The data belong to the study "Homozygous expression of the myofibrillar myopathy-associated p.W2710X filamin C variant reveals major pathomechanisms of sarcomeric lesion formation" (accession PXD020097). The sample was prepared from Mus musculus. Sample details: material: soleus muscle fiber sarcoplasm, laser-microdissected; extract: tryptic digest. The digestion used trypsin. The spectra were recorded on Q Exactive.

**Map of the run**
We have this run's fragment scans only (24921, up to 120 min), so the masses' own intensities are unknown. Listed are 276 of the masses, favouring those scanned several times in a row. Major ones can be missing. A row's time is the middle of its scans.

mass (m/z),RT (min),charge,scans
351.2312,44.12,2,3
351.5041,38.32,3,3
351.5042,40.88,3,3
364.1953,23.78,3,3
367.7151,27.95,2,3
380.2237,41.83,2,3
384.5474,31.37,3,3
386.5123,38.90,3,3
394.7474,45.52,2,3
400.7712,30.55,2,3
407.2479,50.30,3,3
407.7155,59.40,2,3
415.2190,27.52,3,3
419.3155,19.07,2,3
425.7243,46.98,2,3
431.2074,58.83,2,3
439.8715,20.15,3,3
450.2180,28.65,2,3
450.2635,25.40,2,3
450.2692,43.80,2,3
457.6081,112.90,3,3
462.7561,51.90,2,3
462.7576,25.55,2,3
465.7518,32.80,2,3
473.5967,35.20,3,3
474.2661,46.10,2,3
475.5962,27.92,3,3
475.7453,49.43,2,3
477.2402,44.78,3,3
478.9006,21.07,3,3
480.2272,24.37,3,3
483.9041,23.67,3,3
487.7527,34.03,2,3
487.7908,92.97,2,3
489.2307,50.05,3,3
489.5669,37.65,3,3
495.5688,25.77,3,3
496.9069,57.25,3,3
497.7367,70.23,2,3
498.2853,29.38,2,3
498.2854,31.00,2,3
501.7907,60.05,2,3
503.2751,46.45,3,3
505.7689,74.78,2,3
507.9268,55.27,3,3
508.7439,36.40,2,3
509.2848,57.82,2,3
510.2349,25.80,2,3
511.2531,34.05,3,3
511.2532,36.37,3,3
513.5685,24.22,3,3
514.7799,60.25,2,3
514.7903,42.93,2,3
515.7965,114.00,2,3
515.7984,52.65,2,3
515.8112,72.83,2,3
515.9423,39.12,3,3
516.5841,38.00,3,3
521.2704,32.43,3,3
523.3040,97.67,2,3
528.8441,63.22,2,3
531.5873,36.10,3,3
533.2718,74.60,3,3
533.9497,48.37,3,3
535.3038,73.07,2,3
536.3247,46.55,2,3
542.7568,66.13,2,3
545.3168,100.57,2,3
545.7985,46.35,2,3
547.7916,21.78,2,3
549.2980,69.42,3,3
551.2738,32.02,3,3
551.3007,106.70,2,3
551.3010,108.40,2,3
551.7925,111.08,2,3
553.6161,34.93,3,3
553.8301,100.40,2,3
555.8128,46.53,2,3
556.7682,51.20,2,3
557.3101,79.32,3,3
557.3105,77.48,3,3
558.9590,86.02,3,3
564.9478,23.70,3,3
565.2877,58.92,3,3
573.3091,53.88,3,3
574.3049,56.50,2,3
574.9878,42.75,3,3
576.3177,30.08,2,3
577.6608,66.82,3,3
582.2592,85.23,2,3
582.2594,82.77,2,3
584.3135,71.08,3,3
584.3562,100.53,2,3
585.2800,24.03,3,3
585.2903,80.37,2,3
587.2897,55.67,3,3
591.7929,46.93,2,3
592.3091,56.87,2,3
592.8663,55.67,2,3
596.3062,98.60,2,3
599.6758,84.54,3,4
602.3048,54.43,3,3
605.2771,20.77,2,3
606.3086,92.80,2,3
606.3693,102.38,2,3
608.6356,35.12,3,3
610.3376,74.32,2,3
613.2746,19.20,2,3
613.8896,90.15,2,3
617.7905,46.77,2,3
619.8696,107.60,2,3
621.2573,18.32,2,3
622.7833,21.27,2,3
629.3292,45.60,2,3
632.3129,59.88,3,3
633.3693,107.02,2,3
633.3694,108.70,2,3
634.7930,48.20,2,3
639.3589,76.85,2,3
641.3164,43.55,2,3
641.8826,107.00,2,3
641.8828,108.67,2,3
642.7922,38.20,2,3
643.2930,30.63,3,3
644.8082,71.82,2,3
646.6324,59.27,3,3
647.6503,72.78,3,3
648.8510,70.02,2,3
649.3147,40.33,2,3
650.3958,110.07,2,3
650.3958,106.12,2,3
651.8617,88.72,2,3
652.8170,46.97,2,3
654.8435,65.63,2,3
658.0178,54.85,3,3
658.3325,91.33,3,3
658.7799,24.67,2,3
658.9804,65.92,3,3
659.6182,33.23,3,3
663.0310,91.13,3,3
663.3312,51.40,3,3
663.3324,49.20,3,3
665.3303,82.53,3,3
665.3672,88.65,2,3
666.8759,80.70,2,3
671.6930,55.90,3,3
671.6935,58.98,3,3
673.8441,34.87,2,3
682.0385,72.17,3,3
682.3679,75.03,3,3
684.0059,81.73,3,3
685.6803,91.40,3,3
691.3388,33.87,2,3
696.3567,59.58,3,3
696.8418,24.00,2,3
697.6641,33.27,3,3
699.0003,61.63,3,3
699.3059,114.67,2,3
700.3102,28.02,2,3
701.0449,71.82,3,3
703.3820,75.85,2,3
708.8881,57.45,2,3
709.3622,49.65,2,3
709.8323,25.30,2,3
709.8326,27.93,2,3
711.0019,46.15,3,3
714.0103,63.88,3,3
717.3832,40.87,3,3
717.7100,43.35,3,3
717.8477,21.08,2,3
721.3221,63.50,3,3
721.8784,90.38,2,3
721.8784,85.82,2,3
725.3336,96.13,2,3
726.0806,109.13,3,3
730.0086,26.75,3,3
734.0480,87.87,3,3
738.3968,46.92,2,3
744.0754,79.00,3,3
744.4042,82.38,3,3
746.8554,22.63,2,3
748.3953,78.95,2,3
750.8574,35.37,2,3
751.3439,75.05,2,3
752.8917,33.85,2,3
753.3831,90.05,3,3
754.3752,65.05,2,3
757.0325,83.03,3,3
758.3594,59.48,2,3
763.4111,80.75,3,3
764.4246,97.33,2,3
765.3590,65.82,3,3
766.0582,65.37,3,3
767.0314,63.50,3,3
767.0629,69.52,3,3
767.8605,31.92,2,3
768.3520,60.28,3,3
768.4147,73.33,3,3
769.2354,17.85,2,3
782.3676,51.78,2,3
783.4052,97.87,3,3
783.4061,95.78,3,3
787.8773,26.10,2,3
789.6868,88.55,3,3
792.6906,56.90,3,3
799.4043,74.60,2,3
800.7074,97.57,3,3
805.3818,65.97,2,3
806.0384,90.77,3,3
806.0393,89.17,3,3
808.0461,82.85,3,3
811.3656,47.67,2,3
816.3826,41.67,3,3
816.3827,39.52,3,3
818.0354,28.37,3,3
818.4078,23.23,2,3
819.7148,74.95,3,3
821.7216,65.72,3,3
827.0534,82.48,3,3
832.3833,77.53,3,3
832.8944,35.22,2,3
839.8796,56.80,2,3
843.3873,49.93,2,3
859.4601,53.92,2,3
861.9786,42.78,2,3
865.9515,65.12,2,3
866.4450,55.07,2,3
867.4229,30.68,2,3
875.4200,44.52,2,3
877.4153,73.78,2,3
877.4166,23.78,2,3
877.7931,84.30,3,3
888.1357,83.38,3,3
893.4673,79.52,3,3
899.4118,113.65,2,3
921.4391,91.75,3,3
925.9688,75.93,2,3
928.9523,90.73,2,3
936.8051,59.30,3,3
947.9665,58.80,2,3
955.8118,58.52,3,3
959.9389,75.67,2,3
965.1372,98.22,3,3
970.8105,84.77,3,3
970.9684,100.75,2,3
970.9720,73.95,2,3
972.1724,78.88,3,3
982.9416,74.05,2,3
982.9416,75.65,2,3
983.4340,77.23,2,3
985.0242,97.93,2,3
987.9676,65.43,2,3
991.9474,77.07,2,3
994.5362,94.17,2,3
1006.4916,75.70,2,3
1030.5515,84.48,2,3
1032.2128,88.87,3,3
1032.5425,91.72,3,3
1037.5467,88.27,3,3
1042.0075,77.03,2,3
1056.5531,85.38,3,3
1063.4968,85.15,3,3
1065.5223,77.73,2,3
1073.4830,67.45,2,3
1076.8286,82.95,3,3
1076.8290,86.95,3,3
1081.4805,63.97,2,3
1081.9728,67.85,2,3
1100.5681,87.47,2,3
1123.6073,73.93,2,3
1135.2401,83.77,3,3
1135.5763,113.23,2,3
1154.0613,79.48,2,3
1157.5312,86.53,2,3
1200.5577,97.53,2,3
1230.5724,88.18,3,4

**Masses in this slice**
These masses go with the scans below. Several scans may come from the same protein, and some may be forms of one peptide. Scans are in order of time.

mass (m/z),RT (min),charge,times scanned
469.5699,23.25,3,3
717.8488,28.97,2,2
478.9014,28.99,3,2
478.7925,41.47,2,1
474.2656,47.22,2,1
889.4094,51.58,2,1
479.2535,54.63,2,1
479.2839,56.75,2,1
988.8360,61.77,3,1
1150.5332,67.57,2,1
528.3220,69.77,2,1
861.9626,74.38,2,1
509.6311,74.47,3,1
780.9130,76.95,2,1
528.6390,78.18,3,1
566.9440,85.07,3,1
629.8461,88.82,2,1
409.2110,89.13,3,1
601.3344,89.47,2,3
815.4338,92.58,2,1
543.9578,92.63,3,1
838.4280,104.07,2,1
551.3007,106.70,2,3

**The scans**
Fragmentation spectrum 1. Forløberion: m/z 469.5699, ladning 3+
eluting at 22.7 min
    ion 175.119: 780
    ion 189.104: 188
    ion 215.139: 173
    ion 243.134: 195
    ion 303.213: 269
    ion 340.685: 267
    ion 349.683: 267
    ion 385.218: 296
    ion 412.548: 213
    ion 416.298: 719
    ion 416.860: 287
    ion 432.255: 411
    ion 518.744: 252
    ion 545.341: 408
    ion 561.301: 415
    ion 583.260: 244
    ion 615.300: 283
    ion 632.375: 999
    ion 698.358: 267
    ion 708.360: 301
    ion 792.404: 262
Candidate: KLEDEC[+57.0215]SELKR
Est. probability: 99%
Competing matches: none close
From: Myosin-7 (Myh7, Q91Z83)
Fragment ions: 175.119 = y1 | 215.139 = int LE-CO | 243.134 = int LE | 303.213 = y2 | 416.298 = y3 | 518.744 = y8^2 | 545.341 = y4 | 583.260 = y9^2 | 615.300 = b5 | 632.375 = y5 | 792.404 = y6
Looks chimeric with: LRDWHHEVSAR (3+, m/z 469.24): 385.218 = b3 | 432.255 = y4 | 561.301 = y5 | 698.358 = y6 | 708.360 = b5

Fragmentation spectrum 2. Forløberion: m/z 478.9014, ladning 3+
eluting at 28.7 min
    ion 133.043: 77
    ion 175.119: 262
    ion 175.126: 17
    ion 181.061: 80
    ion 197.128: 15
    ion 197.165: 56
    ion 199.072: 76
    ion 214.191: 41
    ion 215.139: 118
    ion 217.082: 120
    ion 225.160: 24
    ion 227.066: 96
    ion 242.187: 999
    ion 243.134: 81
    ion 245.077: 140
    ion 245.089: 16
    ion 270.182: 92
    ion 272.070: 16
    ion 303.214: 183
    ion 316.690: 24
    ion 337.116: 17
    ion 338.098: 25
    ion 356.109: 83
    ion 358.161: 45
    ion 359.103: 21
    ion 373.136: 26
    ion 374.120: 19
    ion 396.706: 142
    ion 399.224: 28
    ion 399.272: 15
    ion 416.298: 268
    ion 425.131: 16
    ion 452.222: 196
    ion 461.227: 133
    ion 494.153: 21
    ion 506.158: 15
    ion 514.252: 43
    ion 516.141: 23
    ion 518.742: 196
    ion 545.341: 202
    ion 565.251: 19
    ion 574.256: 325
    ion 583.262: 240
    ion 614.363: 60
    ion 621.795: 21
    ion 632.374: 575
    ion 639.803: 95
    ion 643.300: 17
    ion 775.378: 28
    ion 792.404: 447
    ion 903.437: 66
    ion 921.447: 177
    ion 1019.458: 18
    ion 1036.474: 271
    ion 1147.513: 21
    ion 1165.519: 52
Relative to scan 1, this peptide measures about 27.99 Da heavier. Shared peaks include scan 1's y1, y2, y3, y4, y5, y6, y8^2 and y9^2. Moved by the same mass: scan 1's b5 to 643.300.
Candidate: K[+27.9949]LEDEC[+57.0215]SELKR
Est. probability: 75%
Competing matches: [+27.9949]-KLEDEC[+57.0215]SELKR (10%)
These differ only in where the modification sits.
From: Myosin-7 (Myh7, Q91Z83)
Fragment ions (best match): 133.043 = imm(C(cam)) | 175.119 = y1 | 199.072 = int SE-H2O | 215.139 = int LE-CO | 217.082 = int SE | 227.066 = int ED-H2O | 242.187 = a2 | 243.134 = int LE | 245.077 = int ED | 270.182 = b2 | 303.214 = y2 | 316.690 = y5^2 | 356.109 = int EDE-H2O | 358.161 = int LED | 374.120 = int EDE | 396.706 = y6^2 | 399.224 = b3 | 399.272 = y3-NH3 | 416.298 = y3 | 452.222 = y7-H2O^2 | 461.227 = y7^2 | 506.158 = int EC[+57.0215]SE | 514.252 = b4 | 518.742 = y8^2 | 545.341 = y4 | 574.256 = y9-H2O^2 | 583.262 = y9^2 | 614.363 = y5-H2O | 632.374 = y5 | 639.803 = y10^2 | 643.300 = b5 | 775.378 = y6-NH3 | 792.404 = y6 | 903.437 = y7-H2O | 921.447 = y7 | 1036.474 = y8 | 1147.513 = y9-H2O | 1165.519 = y9

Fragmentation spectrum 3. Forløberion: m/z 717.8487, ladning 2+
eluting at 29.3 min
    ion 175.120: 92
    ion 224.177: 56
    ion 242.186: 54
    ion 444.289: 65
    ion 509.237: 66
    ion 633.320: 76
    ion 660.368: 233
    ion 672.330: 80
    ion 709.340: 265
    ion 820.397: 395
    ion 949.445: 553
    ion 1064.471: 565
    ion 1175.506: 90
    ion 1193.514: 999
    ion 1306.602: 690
Relative to scan 1, this peptide measures about 27.99 Da heavier. Recurring here: that scan's y1. Moved by the same mass: that scan's y3 to 444.289, y5 to 660.368, y6 to 820.397.
Candidate: KLEDEC[+57.0215]SELK[+27.9949]R
Est. probability: 85%
Competing matches: another sequence or form (15%)
From: Myosin-7 (Myh7, Q91Z83)
Fragment ions: 175.120 = y1 | 224.177 = b2-H2O | 242.186 = b2 | 444.289 = y3 | 660.368 = y5 | 709.340 = precursor-NH3^2 | 820.397 = y6 | 949.445 = y7 | 1064.471 = y8 | 1175.506 = y9-H2O | 1193.514 = y9 | 1306.602 = y10

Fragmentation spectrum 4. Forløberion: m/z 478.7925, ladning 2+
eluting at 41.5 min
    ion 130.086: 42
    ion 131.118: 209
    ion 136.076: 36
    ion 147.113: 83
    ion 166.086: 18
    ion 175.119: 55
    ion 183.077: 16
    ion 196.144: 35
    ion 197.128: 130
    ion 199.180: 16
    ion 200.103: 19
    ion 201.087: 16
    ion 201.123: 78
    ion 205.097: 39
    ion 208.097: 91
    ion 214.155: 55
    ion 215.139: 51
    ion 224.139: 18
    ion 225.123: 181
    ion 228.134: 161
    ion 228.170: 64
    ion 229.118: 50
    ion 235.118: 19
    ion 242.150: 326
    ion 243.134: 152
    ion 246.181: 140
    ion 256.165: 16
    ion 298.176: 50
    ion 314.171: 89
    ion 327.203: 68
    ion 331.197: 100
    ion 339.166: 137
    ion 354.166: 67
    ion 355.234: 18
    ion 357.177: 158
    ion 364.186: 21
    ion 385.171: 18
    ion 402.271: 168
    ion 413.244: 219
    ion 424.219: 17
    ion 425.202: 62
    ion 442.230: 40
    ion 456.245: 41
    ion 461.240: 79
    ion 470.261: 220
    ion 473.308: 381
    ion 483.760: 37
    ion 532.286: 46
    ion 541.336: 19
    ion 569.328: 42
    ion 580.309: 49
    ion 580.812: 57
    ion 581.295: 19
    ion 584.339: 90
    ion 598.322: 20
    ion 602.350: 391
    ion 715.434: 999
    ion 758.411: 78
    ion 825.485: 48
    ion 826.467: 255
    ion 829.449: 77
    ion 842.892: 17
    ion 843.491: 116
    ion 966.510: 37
Candidate: IQLEAK[+27.9949]VK
Est. probability: 90%
Competing matches: none close
From: Myosin-7 (Myh7, Q91Z83) (or a close relative)
Fragment ions: 130.086 = y1-NH3 | 147.113 = y1 | 183.077 = int EA-H2O | 201.087 = int EA | 214.155 = a2 | 215.139 = int LE-CO | 224.139 = b2-H2O | 225.123 = b2-NH3 | 228.134 = int AK[+27.9949] | 228.170 = y2-H2O | 242.150 = b2 | 243.134 = int LE | 246.181 = y2 | 256.165 = int K[+27.9949]V | 314.171 = int LEA | 327.203 = int AK[+27.9949]V | 339.166 = int EAK[+27.9949]-H2O | 355.234 = b3 | 357.177 = int EAK[+27.9949] | 402.271 = y3 | 413.244 = y7-H2O^2 | 442.230 = int QLEA | 456.245 = int EAK[+27.9949]V | 470.261 = int LEAK[+27.9949] | 473.308 = y4 | 584.339 = y5-H2O | 602.350 = y5 | 715.434 = y6 | 825.485 = y7-H2O | 826.467 = y7-NH3 | 843.491 = y7

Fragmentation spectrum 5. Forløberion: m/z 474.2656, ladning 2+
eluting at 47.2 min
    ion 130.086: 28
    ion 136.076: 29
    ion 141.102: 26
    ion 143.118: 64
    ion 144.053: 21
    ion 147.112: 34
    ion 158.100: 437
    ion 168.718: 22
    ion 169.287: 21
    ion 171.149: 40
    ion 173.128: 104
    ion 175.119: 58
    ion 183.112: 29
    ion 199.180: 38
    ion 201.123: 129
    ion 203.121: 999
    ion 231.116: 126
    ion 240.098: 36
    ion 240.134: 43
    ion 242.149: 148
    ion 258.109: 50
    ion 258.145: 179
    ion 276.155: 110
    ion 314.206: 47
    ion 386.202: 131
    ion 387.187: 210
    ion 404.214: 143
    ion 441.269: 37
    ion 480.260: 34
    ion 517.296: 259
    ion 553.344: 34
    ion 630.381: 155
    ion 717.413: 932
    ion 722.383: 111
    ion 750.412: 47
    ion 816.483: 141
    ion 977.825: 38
Candidate: MVSLLQEK
Est. probability: 99%
Competing matches: none close
From: Myosin-7 (Myh7, Q91Z83) (or a close relative)
Fragment ions: 130.086 = y1-NH3 | 147.112 = y1 | 173.128 = int SL-CO | 183.112 = int SL-H2O | 201.123 = int SL | 203.121 = a2 | 231.116 = b2 | 240.098 = int QE-H2O | 242.149 = int LQ | 258.109 = int QE | 258.145 = y2-H2O | 276.155 = y2 | 314.206 = int SLL | 386.202 = y3-H2O | 387.187 = y3-NH3 | 404.214 = y3 | 517.296 = y4 | 630.381 = y5 | 717.413 = y6 | 816.483 = y7

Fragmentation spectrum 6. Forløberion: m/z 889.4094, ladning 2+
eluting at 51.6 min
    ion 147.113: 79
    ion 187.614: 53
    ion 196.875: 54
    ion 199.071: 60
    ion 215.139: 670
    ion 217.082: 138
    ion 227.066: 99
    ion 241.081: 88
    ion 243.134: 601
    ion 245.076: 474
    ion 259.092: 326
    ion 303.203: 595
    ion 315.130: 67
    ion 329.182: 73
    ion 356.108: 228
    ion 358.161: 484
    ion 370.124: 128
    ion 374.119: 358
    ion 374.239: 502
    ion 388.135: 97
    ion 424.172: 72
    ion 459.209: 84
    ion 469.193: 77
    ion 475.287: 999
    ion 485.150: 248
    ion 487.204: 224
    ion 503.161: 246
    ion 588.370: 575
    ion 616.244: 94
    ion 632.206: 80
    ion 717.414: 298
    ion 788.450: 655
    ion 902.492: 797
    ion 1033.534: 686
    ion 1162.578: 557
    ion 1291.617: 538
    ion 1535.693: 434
Candidate: LEDEEEMNAELTAK[+27.9949]K
Est. probability: 90%
Competing matches: none close
From: Myosin-7 (Myh7, Q91Z83) (or a close relative)
Fragment ions: 147.113 = y1 | 215.139 = a2 | 217.082 = int ED-CO | 227.066 = int ED-H2O | 241.081 = int EE-H2O | 243.134 = b2 | 245.076 = int ED | 259.092 = int EE | 303.203 = y2 | 315.130 = int NAE | 329.182 = int TAK[+27.9949] | 356.108 = int EDE-H2O | 358.161 = b3 | 370.124 = int EEE-H2O | 374.119 = int EDE | 374.239 = y3 | 388.135 = int EEE | 459.209 = a4 | 469.193 = b4-H2O | 475.287 = y4 | 487.204 = b4 | 503.161 = int EDEE | 588.370 = y5 | 616.244 = b5 | 717.414 = y6 | 788.450 = y7 | 902.492 = y8 | 1033.534 = y9 | 1162.578 = y10 | 1291.617 = y11 | 1535.693 = y13

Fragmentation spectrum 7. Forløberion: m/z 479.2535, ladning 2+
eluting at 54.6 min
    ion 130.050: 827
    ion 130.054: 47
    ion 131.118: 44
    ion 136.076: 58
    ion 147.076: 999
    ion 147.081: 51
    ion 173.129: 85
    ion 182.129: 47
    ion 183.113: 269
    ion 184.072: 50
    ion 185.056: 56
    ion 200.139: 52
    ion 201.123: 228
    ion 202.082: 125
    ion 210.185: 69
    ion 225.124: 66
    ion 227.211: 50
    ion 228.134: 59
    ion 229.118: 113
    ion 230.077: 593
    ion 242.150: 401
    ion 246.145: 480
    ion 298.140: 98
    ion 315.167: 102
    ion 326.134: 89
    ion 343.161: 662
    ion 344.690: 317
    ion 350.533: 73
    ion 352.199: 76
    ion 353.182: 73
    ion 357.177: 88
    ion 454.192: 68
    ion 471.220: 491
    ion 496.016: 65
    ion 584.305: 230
Candidate: NDLQLQVQ
Est. probability: 99%
Competing matches: none close
From: Myosin-7 (Myh7, Q91Z83) (or a close relative)
Fragment ions: 130.050 = y1-NH3 | 147.076 = y1 | 202.082 = a2 | 228.134 = y2-H2O | 229.118 = y2-NH3 | 230.077 = b2 | 242.150 = int LQ | 246.145 = y2 | 315.167 = a3 | 326.134 = b3-NH3 | 343.161 = b3 | 357.177 = y3-NH3 | 454.192 = b4-NH3 | 471.220 = b4 | 584.305 = b5

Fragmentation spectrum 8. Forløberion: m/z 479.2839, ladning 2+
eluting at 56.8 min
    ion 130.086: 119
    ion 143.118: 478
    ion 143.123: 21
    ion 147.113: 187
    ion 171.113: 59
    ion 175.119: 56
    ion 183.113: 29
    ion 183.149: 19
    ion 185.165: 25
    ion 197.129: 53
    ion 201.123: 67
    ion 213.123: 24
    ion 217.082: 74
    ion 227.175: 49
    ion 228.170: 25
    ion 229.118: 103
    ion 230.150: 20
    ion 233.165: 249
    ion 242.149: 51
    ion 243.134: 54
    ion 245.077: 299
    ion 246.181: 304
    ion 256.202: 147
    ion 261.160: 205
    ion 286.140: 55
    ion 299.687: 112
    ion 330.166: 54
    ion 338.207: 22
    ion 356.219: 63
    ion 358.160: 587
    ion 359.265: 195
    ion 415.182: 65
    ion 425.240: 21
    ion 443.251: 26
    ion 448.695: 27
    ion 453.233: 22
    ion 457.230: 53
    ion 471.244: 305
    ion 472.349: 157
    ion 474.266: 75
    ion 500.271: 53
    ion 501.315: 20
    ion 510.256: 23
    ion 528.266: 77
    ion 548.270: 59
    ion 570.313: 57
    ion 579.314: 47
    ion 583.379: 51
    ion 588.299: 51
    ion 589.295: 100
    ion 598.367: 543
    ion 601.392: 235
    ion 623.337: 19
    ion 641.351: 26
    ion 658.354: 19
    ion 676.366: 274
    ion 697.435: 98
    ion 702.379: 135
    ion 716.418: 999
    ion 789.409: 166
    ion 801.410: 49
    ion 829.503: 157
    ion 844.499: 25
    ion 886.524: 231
Candidate: AGLDEIIVK
Est. probability: 99%
Competing matches: none close
From: Myosin-7 (Myh7, Q91Z83)
Fragment ions: 130.086 = y1-NH3 | 147.113 = y1 | 228.170 = y2-H2O | 242.149 = b3 | 246.181 = y2 | 286.140 = int GLD | 338.207 = int EII-H2O | 356.219 = int EII | 358.160 = int LDE | 359.265 = y3 | 415.182 = int GLDE | 471.244 = int LDEI | 472.349 = y4 | 583.379 = y5-H2O | 601.392 = y5 | 716.418 = y6 | 829.503 = y7 | 886.524 = y8

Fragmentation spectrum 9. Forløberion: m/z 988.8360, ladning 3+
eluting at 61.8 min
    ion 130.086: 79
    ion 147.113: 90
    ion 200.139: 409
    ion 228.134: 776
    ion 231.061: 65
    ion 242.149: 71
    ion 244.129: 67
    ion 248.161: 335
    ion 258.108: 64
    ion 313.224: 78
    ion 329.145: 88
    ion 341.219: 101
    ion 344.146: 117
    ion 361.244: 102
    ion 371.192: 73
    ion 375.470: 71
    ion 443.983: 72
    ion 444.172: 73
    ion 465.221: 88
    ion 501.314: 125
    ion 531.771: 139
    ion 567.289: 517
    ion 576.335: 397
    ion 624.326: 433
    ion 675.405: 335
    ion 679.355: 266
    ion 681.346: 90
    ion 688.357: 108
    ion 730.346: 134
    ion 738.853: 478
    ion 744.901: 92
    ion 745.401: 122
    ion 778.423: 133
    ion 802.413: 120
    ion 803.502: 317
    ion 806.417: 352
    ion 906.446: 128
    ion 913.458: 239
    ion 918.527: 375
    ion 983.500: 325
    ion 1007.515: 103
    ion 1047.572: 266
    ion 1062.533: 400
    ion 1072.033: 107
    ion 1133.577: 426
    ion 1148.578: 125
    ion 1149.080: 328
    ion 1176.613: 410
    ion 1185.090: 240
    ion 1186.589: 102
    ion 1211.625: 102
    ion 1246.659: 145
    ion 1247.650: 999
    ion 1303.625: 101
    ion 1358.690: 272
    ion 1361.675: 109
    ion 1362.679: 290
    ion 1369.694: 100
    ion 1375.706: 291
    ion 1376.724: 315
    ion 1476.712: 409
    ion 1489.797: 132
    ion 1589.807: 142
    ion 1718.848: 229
Candidate: K[+27.9949]ALQEAHQQALDDLQAEEDKVNTLTK
Est. probability: 50%
Competing matches: [+27.9949]-KALQEAHQQALDDLQAEEDKVNTLTK (40%); another sequence or form (10%)
These differ only in where the modification sits.
From: Myosin-7 (Myh7, Q91Z83) (or a close relative)
Fragment ions (best match): 130.086 = y1-NH3 | 147.113 = y1 | 200.139 = a2 | 228.134 = b2 | 231.061 = int DD | 242.149 = int LQ | 244.129 = int DK | 248.161 = y2 | 258.108 = int QE | 313.224 = a3 | 329.145 = int QEA | 341.219 = b3 | 344.146 = int LDD | 361.244 = y3 | 371.192 = int LQE | 465.221 = int AHQQ | 531.771 = b9^2 | 567.289 = b10^2 | 576.335 = y5 | 624.326 = y11^2 | 675.405 = y6 | 679.355 = y12-H2O^2 | 681.346 = b12^2 | 688.357 = y12^2 | 730.346 = b13-NH3^2 | 738.853 = b13^2 | 744.901 = y13^2 | 745.401 = y13^2 M+1 | 778.423 = a7 | 802.413 = y14^2 | 803.502 = y7 | 806.417 = b7 | 918.527 = y8 | 1047.572 = y9 | 1062.533 = b9 | 1133.577 = b10 | 1148.578 = y20^2 | 1149.080 = y20^2 M+1 | 1176.613 = y10 | 1246.659 = b11 | 1247.650 = y11 | 1358.690 = y12-NH3 | 1361.675 = b12 | 1375.706 = y12 | 1476.712 = b13 | 1589.807 = b14 | 1718.848 = y15

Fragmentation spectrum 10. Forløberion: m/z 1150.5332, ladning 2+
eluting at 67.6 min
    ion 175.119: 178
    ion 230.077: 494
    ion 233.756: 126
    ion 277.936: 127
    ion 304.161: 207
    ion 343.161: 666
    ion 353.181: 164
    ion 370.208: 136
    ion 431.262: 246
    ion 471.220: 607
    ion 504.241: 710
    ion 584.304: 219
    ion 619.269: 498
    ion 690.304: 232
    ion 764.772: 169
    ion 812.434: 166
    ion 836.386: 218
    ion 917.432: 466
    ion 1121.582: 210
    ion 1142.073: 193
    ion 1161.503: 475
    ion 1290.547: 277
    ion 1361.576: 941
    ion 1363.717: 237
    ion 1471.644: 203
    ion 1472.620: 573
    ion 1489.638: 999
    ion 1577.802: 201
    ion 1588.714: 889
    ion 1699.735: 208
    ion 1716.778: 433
Compared with scan 7, this peptide measures about 1342.56 Da heavier. Shared peaks include scan 7's b2, b3, b4 and b5. Shifted by that mass: that scan's y1 to 1489.638 (y13 here), y2 to 1588.714 (y14 here).
Candidate: NDLQLQVQAEQ[+0.9840]DNLADAEER
Est. probability: 90%
Competing matches: none close
From: Myosin-7 (Myh7, Q91Z83)
Fragment ions: 175.119 = y1 | 230.077 = b2 | 304.161 = y2 | 343.161 = b3 | 370.208 = int QLQ | 471.220 = b4 | 504.241 = y4 | 584.304 = b5 | 619.269 = y5 | 690.304 = y6 | 917.432 = y8 | 1161.503 = y10 | 1290.547 = y11 | 1361.576 = y12 | 1472.620 = y13-NH3 | 1489.638 = y13 | 1588.714 = y14 | 1699.735 = y15-NH3 | 1716.778 = y15

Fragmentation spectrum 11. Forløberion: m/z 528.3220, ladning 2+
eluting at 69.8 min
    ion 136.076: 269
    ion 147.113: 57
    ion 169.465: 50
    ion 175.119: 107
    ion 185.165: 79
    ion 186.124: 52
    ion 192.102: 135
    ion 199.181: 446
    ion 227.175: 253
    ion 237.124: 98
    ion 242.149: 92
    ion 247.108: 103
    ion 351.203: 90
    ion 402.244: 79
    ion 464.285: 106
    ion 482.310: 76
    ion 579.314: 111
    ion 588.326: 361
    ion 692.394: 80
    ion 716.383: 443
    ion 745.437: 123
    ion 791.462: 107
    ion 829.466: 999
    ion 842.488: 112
Candidate: LIIQWNIR
Est. probability: 99%
Competing matches: none close
From: Myosin-7 (Myh7, Q91Z83)
Fragment ions: 175.119 = y1 | 199.181 = a2 | 227.175 = b2 | 242.149 = int IQ | 402.244 = y3 | 588.326 = y4 | 716.383 = y5 | 829.466 = y6

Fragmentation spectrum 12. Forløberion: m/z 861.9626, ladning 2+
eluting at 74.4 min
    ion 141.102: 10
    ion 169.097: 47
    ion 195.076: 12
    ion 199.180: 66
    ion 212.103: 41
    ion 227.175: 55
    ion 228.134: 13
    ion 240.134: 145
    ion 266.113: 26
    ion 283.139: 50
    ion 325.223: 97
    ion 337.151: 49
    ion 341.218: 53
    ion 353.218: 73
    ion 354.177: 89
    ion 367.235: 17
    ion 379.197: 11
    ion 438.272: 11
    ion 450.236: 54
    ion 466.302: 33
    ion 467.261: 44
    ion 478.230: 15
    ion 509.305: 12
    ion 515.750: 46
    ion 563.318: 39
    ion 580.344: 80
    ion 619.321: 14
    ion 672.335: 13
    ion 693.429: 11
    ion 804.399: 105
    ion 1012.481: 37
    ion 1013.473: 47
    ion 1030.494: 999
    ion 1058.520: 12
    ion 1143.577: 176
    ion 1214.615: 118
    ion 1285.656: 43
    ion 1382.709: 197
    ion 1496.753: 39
Candidate: ILNPAAIPEGQFID[-18.0106]SR
Est. probability: 65%
Competing matches: ILNPAAIPEGQFIDS[-18.0106]R (20%); another sequence or form (15%)
These differ only in where the modification sits.
From: Myosin-7 (Myh7, Q91Z83) (or a close relative)
Fragment ions (best match): 141.102 = int PA-CO | 169.097 = int PA | 199.180 = a2 | 212.103 = int NP | 227.175 = b2 | 228.134 = int LN | 240.134 = int PAA | 283.139 = int NPA | 341.218 = b3 | 353.218 = int PAAI | 354.177 = int NPAA | 438.272 = b4 | 509.305 = b5 | 515.750 = y9^2 | 563.318 = b6-NH3 | 580.344 = b6 | 619.321 = y5 | 672.335 = int PEGQFI | 693.429 = b7 | 804.399 = y7 | 1012.481 = y9-H2O | 1013.473 = y9-NH3 | 1030.494 = y9 | 1143.577 = y10 | 1214.615 = y11 | 1285.656 = y12 | 1382.709 = y13 | 1496.753 = y14

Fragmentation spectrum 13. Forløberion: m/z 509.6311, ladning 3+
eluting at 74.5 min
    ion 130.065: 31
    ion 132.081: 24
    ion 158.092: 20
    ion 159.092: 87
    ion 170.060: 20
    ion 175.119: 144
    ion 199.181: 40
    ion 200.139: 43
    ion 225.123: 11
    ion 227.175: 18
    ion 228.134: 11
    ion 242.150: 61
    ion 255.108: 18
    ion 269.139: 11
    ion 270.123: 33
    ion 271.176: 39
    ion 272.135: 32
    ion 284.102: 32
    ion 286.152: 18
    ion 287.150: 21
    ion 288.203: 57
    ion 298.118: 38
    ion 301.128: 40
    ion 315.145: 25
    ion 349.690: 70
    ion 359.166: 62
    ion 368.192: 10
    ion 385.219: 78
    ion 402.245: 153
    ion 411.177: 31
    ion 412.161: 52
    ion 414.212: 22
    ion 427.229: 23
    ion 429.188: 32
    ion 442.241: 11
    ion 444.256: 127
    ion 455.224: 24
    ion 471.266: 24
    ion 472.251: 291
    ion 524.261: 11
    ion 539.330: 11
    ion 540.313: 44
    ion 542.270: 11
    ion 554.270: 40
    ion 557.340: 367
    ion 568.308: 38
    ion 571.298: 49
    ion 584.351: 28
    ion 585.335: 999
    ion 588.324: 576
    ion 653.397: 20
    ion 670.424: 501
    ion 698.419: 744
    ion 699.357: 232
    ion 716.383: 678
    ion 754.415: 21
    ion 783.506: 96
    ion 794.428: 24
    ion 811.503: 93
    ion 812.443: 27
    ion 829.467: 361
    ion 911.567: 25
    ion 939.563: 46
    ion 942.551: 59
Compared with scan 11, the neutral mass is about 471.24 Da heavier. Recurring here: scan 11's y1, y3, y4, y5 and y6. Shifted by that mass: scan 11's b2 to 698.419 (b6 here).
Candidate: RDSLLIIQWNIR
Est. probability: 99%
Competing matches: none close
From: Myosin-7 (Myh7, Q91Z83)
Fragment ions: 158.092 = y1-NH3 | 159.092 = imm(W) | 175.119 = y1 | 199.181 = int LL-CO | 200.139 = int NI-CO | 227.175 = int LL | 228.134 = int NI | 242.150 = int IQ | 255.108 = b2-NH3 | 271.176 = y2-NH3 | 272.135 = b2 | 286.152 = y4-NH3^2 | 287.150 = int QW-CO | 288.203 = y2 | 301.128 = int WN | 315.145 = int QW | 359.166 = b3 | 385.219 = y3-NH3 | 402.245 = y3 | 414.212 = int WNI | 429.188 = int QWN | 444.256 = a4 | 455.224 = b4-NH3 | 472.251 = b4 | 542.270 = int IQWN | 557.340 = a5 | 568.308 = b5-NH3 | 571.298 = y4-NH3 | 585.335 = b5 | 588.324 = y4 | 670.424 = a6 | 698.419 = b6 | 699.357 = y5-NH3 | 716.383 = y5 | 783.506 = a7 | 811.503 = b7 | 812.443 = y6-NH3 | 829.467 = y6 | 911.567 = a8 | 939.563 = b8 | 942.551 = y7

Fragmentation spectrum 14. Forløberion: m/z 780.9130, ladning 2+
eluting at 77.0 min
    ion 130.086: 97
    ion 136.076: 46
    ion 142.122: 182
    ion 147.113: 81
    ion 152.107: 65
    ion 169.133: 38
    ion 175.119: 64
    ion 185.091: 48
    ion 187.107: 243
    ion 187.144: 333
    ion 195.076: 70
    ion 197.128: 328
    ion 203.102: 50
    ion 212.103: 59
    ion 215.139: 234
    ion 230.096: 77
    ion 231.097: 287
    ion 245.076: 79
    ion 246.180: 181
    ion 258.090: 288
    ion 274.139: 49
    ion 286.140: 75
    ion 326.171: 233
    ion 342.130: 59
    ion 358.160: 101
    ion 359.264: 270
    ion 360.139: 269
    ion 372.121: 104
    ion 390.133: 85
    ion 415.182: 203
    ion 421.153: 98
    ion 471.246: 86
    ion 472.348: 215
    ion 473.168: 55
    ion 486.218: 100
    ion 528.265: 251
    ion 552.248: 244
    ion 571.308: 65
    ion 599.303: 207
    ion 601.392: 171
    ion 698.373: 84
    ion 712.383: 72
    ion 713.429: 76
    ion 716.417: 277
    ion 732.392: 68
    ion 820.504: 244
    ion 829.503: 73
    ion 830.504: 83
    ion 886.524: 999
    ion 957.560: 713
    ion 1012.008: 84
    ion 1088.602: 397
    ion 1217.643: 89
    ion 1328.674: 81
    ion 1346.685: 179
Relative to scan 8, the neutral mass is about 603.26 Da heavier. Shared peaks include that scan's y1, y2, y3, y4, y5, y6, y7 and y8.
Candidate: LTEEMAGLDEIIVK
Est. probability: 99%
Competing matches: none close
From: Myosin-7 (Myh7, Q91Z83)
Fragment ions: 130.086 = y1-NH3 | 147.113 = y1 | 187.144 = a2 | 197.128 = b2-H2O | 203.102 = int TE-CO | 215.139 = b2 | 231.097 = int TE | 245.076 = int DE | 246.180 = y2 | 286.140 = int GLD | 326.171 = b3-H2O | 342.130 = int TEE-H2O | 358.160 = int LDE | 359.264 = y3 | 360.139 = int TEE | 372.121 = int EEM-H2O | 390.133 = int EEM | 415.182 = int GLDE | 471.246 = int LDEI | 472.348 = y4 | 601.392 = y5 | 716.417 = y6 | 829.503 = y7 | 886.524 = y8 | 957.560 = y9 | 1088.602 = y10 | 1217.643 = y11 | 1328.674 = y12-H2O | 1346.685 = y12

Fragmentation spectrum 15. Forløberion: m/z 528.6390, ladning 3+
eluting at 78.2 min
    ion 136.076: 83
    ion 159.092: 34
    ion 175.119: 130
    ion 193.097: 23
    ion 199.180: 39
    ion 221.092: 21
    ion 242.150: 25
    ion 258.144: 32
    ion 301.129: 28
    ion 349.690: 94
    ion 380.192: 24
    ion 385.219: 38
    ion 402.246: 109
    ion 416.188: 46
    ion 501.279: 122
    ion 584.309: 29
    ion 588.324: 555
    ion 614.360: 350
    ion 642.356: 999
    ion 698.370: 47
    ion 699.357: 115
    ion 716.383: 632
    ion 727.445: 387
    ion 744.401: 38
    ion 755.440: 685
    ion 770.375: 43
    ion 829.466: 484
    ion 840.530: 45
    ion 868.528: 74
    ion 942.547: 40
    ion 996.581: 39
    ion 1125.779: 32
Candidate: [+57.0215]-RDSLLIIQWNIR
Est. probability: 45%
Competing matches: RD[+57.0215]SLLIIQWNIR (15%); another sequence or form (40%)
These differ only in where the modification sits.
From: Myosin-7 (Myh7, Q91Z83), if the peptide is right
Fragment ions (best match): 159.092 = imm(W) | 175.119 = y1 | 242.150 = int IQ | 301.129 = int WN | 385.219 = y3-NH3 | 402.246 = y3 | 416.188 = b3 | 588.324 = y4 | 614.360 = a5 | 642.356 = b5 | 699.357 = y5-NH3 | 716.383 = y5 | 727.445 = a6 | 755.440 = b6 | 829.466 = y6 | 840.530 = a7 | 868.528 = b7 | 942.547 = y7 | 996.581 = b8

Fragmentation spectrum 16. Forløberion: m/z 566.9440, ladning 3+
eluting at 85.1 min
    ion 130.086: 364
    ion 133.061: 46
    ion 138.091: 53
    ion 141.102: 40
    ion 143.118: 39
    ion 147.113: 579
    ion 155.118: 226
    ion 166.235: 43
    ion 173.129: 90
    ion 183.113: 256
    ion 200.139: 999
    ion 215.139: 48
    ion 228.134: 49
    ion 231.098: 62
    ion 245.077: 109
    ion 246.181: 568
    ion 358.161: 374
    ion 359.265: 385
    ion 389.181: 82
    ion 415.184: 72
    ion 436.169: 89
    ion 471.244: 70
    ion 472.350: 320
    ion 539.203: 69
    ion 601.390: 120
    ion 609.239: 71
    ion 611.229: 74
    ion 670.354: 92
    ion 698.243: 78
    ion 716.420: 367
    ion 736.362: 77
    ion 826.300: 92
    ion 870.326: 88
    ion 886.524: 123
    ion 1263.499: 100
Against scan 14, this peptide measures about 138.00 Da heavier. The peaks in common include that scan's y1, y2, y3, y4, y5, y6 and y8.
Candidate: NLTEEMAGLDEIIVK with an aluminium ion in place of three protons (+23.958 Da); the site is not settled
Est. probability: 90%
Competing matches: none close
From: Myosin-7 (Myh7, Q91Z83)
Fragment ions: 130.086 = y1-NH3 | 147.113 = y1 | 200.139 = a2 | 215.139 = int LT | 228.134 = b2 | 245.077 = int DE | 246.181 = y2 | 358.161 = int LDE | 359.265 = y3 | 415.184 = int GLDE | 471.244 = int LDEI | 472.350 = y4 | 601.390 = y5 | 611.229 = b5 | 716.420 = y6 | 870.326 = b8 | 886.524 = y8

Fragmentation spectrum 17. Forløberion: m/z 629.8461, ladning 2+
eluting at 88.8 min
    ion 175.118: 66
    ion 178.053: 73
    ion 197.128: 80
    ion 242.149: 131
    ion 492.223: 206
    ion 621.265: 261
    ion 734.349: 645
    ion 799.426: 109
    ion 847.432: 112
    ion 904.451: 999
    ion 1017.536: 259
Candidate: AGLLGLLEE[+57.0215]MR
Est. probability: 50%
Competing matches: AGLLGLLEEM[+57.0215]R (25%); another sequence or form (25%)
These differ only in where the modification sits.
From: Myosin-7 (Myh7, Q91Z83) (or a close relative), if the peptide is right
Fragment ions (best match): 175.118 = y1 | 242.149 = b3 | 492.223 = y3 | 621.265 = y4 | 734.349 = y5 | 847.432 = y6 | 904.451 = y7 | 1017.536 = y8

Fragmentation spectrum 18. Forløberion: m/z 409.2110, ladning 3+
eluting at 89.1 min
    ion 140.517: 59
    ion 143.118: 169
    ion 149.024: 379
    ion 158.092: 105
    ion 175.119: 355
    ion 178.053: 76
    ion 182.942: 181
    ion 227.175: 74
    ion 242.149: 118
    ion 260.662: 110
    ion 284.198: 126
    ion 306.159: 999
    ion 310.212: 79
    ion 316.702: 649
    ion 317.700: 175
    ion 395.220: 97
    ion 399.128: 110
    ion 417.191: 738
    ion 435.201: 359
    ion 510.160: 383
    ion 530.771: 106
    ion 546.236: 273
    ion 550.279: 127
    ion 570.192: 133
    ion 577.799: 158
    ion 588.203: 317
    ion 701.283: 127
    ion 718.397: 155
Candidate: AGLLGLLEEMR and an aluminium ion in place of three protons (+23.958 Da), position not fixed by the fragments
Est. probability: 90%
Competing matches: none close
From: Myosin-7 (Myh7, Q91Z83) (or a close relative)
Fragment ions: 158.092 = y1-NH3 | 175.119 = y1 | 227.175 = int LL | 242.149 = b3 | 284.198 = int GLL | 306.159 = y2 | 417.191 = y3-H2O | 435.201 = y3 | 570.192 = y4-H2O | 577.799 = y10^2 | 588.203 = y4 | 701.283 = y5

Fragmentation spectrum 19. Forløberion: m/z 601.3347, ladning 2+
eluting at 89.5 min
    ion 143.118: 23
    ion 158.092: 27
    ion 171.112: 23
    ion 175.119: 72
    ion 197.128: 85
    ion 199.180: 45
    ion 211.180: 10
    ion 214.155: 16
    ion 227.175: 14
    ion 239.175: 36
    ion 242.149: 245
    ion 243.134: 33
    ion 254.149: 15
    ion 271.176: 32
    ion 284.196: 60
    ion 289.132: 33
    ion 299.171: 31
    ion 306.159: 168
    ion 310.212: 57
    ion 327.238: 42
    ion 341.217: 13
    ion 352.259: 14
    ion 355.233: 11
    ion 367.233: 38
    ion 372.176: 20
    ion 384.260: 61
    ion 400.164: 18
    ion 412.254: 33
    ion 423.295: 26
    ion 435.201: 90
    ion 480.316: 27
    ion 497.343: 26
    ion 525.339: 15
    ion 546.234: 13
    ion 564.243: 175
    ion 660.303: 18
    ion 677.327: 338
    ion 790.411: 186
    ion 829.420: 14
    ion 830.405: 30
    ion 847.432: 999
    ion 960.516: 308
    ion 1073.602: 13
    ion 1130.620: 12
Relative to scan 18, the neutral mass is about 23.96 Da lighter. The peaks in common include that scan's b3, y1, y2 and y3. Moved by the same mass: that scan's y4 to 564.243, y5 to 677.327.
Candidate: AGLLGLLEEMR
Est. probability: 99%
Competing matches: none close
From: Myosin-7 (Myh7, Q91Z83) (or a close relative)
Fragment ions: 143.118 = int GL-CO | 158.092 = y1-NH3 | 171.112 = int GL | 175.119 = y1 | 199.180 = int LL-CO | 214.155 = a3 | 227.175 = int LL | 242.149 = b3 | 243.134 = int LE | 284.196 = int GLL | 289.132 = y2-NH3 | 306.159 = y2 | 327.238 = a4 | 341.217 = int GLLG | 355.233 = b4 | 372.176 = int LEE | 384.260 = a5 | 412.254 = b5 | 435.201 = y3 | 497.343 = a6 | 525.339 = b6 | 546.234 = y4-H2O | 564.243 = y4 | 660.303 = y5-NH3 | 677.327 = y5 | 790.411 = y6 | 829.420 = y7-H2O | 830.405 = y7-NH3 | 847.432 = y7 | 960.516 = y8 | 1073.602 = y9 | 1130.620 = y10

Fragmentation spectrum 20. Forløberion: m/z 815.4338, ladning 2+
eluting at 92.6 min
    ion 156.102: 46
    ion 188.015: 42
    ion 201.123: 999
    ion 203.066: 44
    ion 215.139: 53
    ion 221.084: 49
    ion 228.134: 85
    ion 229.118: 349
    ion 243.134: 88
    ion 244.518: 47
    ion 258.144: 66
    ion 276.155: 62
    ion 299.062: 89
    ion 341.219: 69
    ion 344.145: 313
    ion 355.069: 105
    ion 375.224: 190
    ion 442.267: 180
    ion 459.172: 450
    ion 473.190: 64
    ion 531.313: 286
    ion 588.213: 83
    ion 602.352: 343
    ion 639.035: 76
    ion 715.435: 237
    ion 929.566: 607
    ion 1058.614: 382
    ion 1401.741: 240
Candidate: DIDDLELTLAK[+27.9949]VEK
Est. probability: 90%
Competing matches: none close
From: Myosin-7 (Myh7, Q91Z83) (or a close relative)
Fragment ions: 201.123 = a2 | 215.139 = int LT | 228.134 = int AK[+27.9949] | 229.118 = b2 | 243.134 = int LE | 258.144 = y2-H2O | 276.155 = y2 | 341.219 = int LAK[+27.9949] | 344.145 = b3 | 375.224 = y3 | 442.267 = int TLAK[+27.9949] | 459.172 = b4 | 473.190 = int DDLE | 531.313 = y4 | 602.352 = y5 | 715.435 = y6 | 929.566 = y8 | 1058.614 = y9 | 1401.741 = y12

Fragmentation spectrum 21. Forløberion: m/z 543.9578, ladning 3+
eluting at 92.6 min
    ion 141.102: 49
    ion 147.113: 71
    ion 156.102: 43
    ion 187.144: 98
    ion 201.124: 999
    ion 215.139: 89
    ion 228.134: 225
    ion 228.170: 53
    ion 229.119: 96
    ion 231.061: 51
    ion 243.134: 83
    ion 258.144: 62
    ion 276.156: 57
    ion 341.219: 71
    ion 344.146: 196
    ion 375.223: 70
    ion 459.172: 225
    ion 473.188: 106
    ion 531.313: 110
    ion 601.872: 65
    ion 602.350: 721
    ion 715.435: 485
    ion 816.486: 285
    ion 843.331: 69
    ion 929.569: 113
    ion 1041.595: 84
Same neutral mass as scan 20, in a different charge state and at about the same time. The peaks in common include scan 20's b3, b4, y2, y3, y4, y5, y6 and y8.
Candidate: DIDDLELTLAK[+27.9949]VEK
Est. probability: 90%
Competing matches: none close
From: Myosin-7 (Myh7, Q91Z83) (or a close relative)
Fragment ions: 147.113 = y1 | 187.144 = int LT-CO | 201.124 = a2 | 215.139 = int LT | 228.134 = int AK[+27.9949] | 229.119 = b2 | 231.061 = int DD | 243.134 = int LE | 258.144 = y2-H2O | 276.156 = y2 | 341.219 = int LAK[+27.9949] | 344.146 = b3 | 375.223 = y3 | 459.172 = b4 | 473.188 = int DDLE | 531.313 = y4 | 602.350 = y5 | 715.435 = y6 | 816.486 = y7 | 929.569 = y8

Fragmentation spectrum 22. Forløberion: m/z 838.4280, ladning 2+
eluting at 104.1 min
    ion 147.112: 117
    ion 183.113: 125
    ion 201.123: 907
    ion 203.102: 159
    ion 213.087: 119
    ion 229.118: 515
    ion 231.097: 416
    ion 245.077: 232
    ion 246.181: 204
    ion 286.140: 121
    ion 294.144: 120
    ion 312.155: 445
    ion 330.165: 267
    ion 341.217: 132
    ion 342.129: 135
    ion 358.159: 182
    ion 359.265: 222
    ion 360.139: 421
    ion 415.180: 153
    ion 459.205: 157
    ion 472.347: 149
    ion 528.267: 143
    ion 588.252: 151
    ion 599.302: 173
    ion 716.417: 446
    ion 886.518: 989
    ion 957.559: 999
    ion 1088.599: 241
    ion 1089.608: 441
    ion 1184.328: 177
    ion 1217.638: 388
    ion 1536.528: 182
Against scan 16, this peptide measures about 22.97 Da lighter. Recurring here: that scan's y1, y2, y3, y4, y6 and y8. Moved by the same mass: scan 16's b5 to 588.252.
Candidate: N[+0.9840]LTEEMAGLDEIIVK
Est. probability: 98%
Competing matches: none close
From: Myosin-7 (Myh7, Q91Z83)
Fragment ions: 147.112 = y1 | 201.123 = a2 | 203.102 = int TE-CO | 213.087 = int TE-H2O | 229.118 = b2 | 231.097 = int TE | 245.077 = int DE | 246.181 = y2 | 286.140 = int GLD | 312.155 = b3-H2O | 330.165 = b3 | 342.129 = int TEE-H2O | 358.159 = int LDE | 359.265 = y3 | 360.139 = int TEE | 415.180 = int GLDE | 459.205 = b4 | 472.347 = y4 | 588.252 = b5 | 716.417 = y6 | 886.518 = y8 | 957.559 = y9 | 1088.599 = y10 | 1217.638 = y11

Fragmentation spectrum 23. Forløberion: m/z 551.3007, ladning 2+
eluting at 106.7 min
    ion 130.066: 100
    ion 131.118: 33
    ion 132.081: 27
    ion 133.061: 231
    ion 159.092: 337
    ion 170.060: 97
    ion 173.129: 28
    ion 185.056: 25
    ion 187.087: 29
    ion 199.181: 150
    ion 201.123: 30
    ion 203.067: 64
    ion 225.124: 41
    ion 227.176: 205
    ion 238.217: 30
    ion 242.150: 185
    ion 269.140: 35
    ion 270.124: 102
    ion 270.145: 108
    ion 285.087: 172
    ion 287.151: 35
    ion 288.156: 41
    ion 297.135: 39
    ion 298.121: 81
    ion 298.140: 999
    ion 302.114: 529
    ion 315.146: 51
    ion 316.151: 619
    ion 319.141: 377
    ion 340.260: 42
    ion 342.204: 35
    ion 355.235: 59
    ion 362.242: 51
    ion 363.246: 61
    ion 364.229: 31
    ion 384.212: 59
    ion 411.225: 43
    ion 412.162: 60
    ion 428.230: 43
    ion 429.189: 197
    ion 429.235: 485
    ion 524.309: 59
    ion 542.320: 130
Candidate: DSLLIIQWN
Est. probability: 99%
Competing matches: none close
From: Myosin-7 (Myh7, Q91Z83)
Fragment ions: 133.061 = y1 | 159.092 = imm(W) | 173.129 = int SL-CO | 185.056 = b2-H2O | 199.181 = int LL-CO | 201.123 = int SL | 203.067 = b2 | 227.176 = int LL | 242.150 = int IQ | 287.151 = int QW-CO | 288.156 = a3 | 298.140 = b3-H2O | 302.114 = y2-NH3 | 315.146 = int QW | 316.151 = b3 | 319.141 = y2 | 340.260 = int LLI | 355.235 = int IIQ | 411.225 = b4-H2O | 428.230 = int IQW | 429.189 = y3-H2O | 429.235 = b4 | 524.309 = b5-H2O | 542.320 = b5

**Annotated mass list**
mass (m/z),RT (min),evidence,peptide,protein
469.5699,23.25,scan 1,KLEDEC[+57.0215]SELKR,Myh7
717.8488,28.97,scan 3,KLEDEC[+57.0215]SELK[+27.9949]R,Myh7
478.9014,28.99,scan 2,K[+27.9949]LEDEC[+57.0215]SELKR (site uncertain),Myh7
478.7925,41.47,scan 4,IQLEAK[+27.9949]VK,Myh7 (or a close relative)
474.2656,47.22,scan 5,MVSLLQEK,Myh7 (or a close relative)
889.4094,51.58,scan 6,LEDEEEMNAELTAK[+27.9949]K,Myh7 (or a close relative)
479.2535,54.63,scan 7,NDLQLQVQ,Myh7 (or a close relative)
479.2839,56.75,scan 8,AGLDEIIVK,Myh7
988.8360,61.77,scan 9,K[+27.9949]ALQEAHQQALDDLQAEEDKVNTLTK (site uncertain),Myh7 (or a close relative)
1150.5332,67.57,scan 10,NDLQLQVQAEQ[+0.9840]DNLADAEER,Myh7
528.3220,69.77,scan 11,LIIQWNIR,Myh7
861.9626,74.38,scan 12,ILNPAAIPEGQFID[-18.0106]SR (site uncertain),Myh7 (or a close relative)
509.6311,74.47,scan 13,RDSLLIIQWNIR,Myh7
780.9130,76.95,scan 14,LTEEMAGLDEIIVK,Myh7
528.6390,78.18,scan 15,[+57.0215]-RDSLLIIQWNIR (only a guess),"Myh7, if the peptide is right"
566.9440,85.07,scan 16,NLTEEMAGLDEIIVK + an aluminium ion in place of three protons (+23.958 Da) (site open),Myh7
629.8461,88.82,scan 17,AGLLGLLEE[+57.0215]MR (only a guess),"Myh7 (or a close relative), if the peptide is right"
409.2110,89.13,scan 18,"AGLLGLLEEMR, carrying an aluminium ion in place of three protons (+23.958 Da) at an undetermined site",Myh7 (or a close relative)
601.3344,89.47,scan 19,AGLLGLLEEMR,Myh7 (or a close relative)
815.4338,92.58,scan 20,DIDDLELTLAK[+27.9949]VEK,Myh7 (or a close relative)
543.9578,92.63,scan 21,DIDDLELTLAK[+27.9949]VEK,Myh7 (or a close relative)
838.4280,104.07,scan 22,N[+0.9840]LTEEMAGLDEIIVK,Myh7
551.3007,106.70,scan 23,DSLLIIQWN,Myh7

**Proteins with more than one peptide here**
- Scans 1, 2, 3, 4, 5, 6, 7, 8, 9, 10, 11, 12, 13, 14, 16, 18, 19, 20, 21, 22 and 23: 16 peptides of Myosin-7 (Myh7, Q91Z83). These scans cover residues 724-739, 767-777, 808-819, 877-904, 913-920, 926-940, 942-966, 977-991 and 997-1022 of its 1935 residues. 8 of the peptides could also come from a close relative. Scans 15 and 17 may belong here too.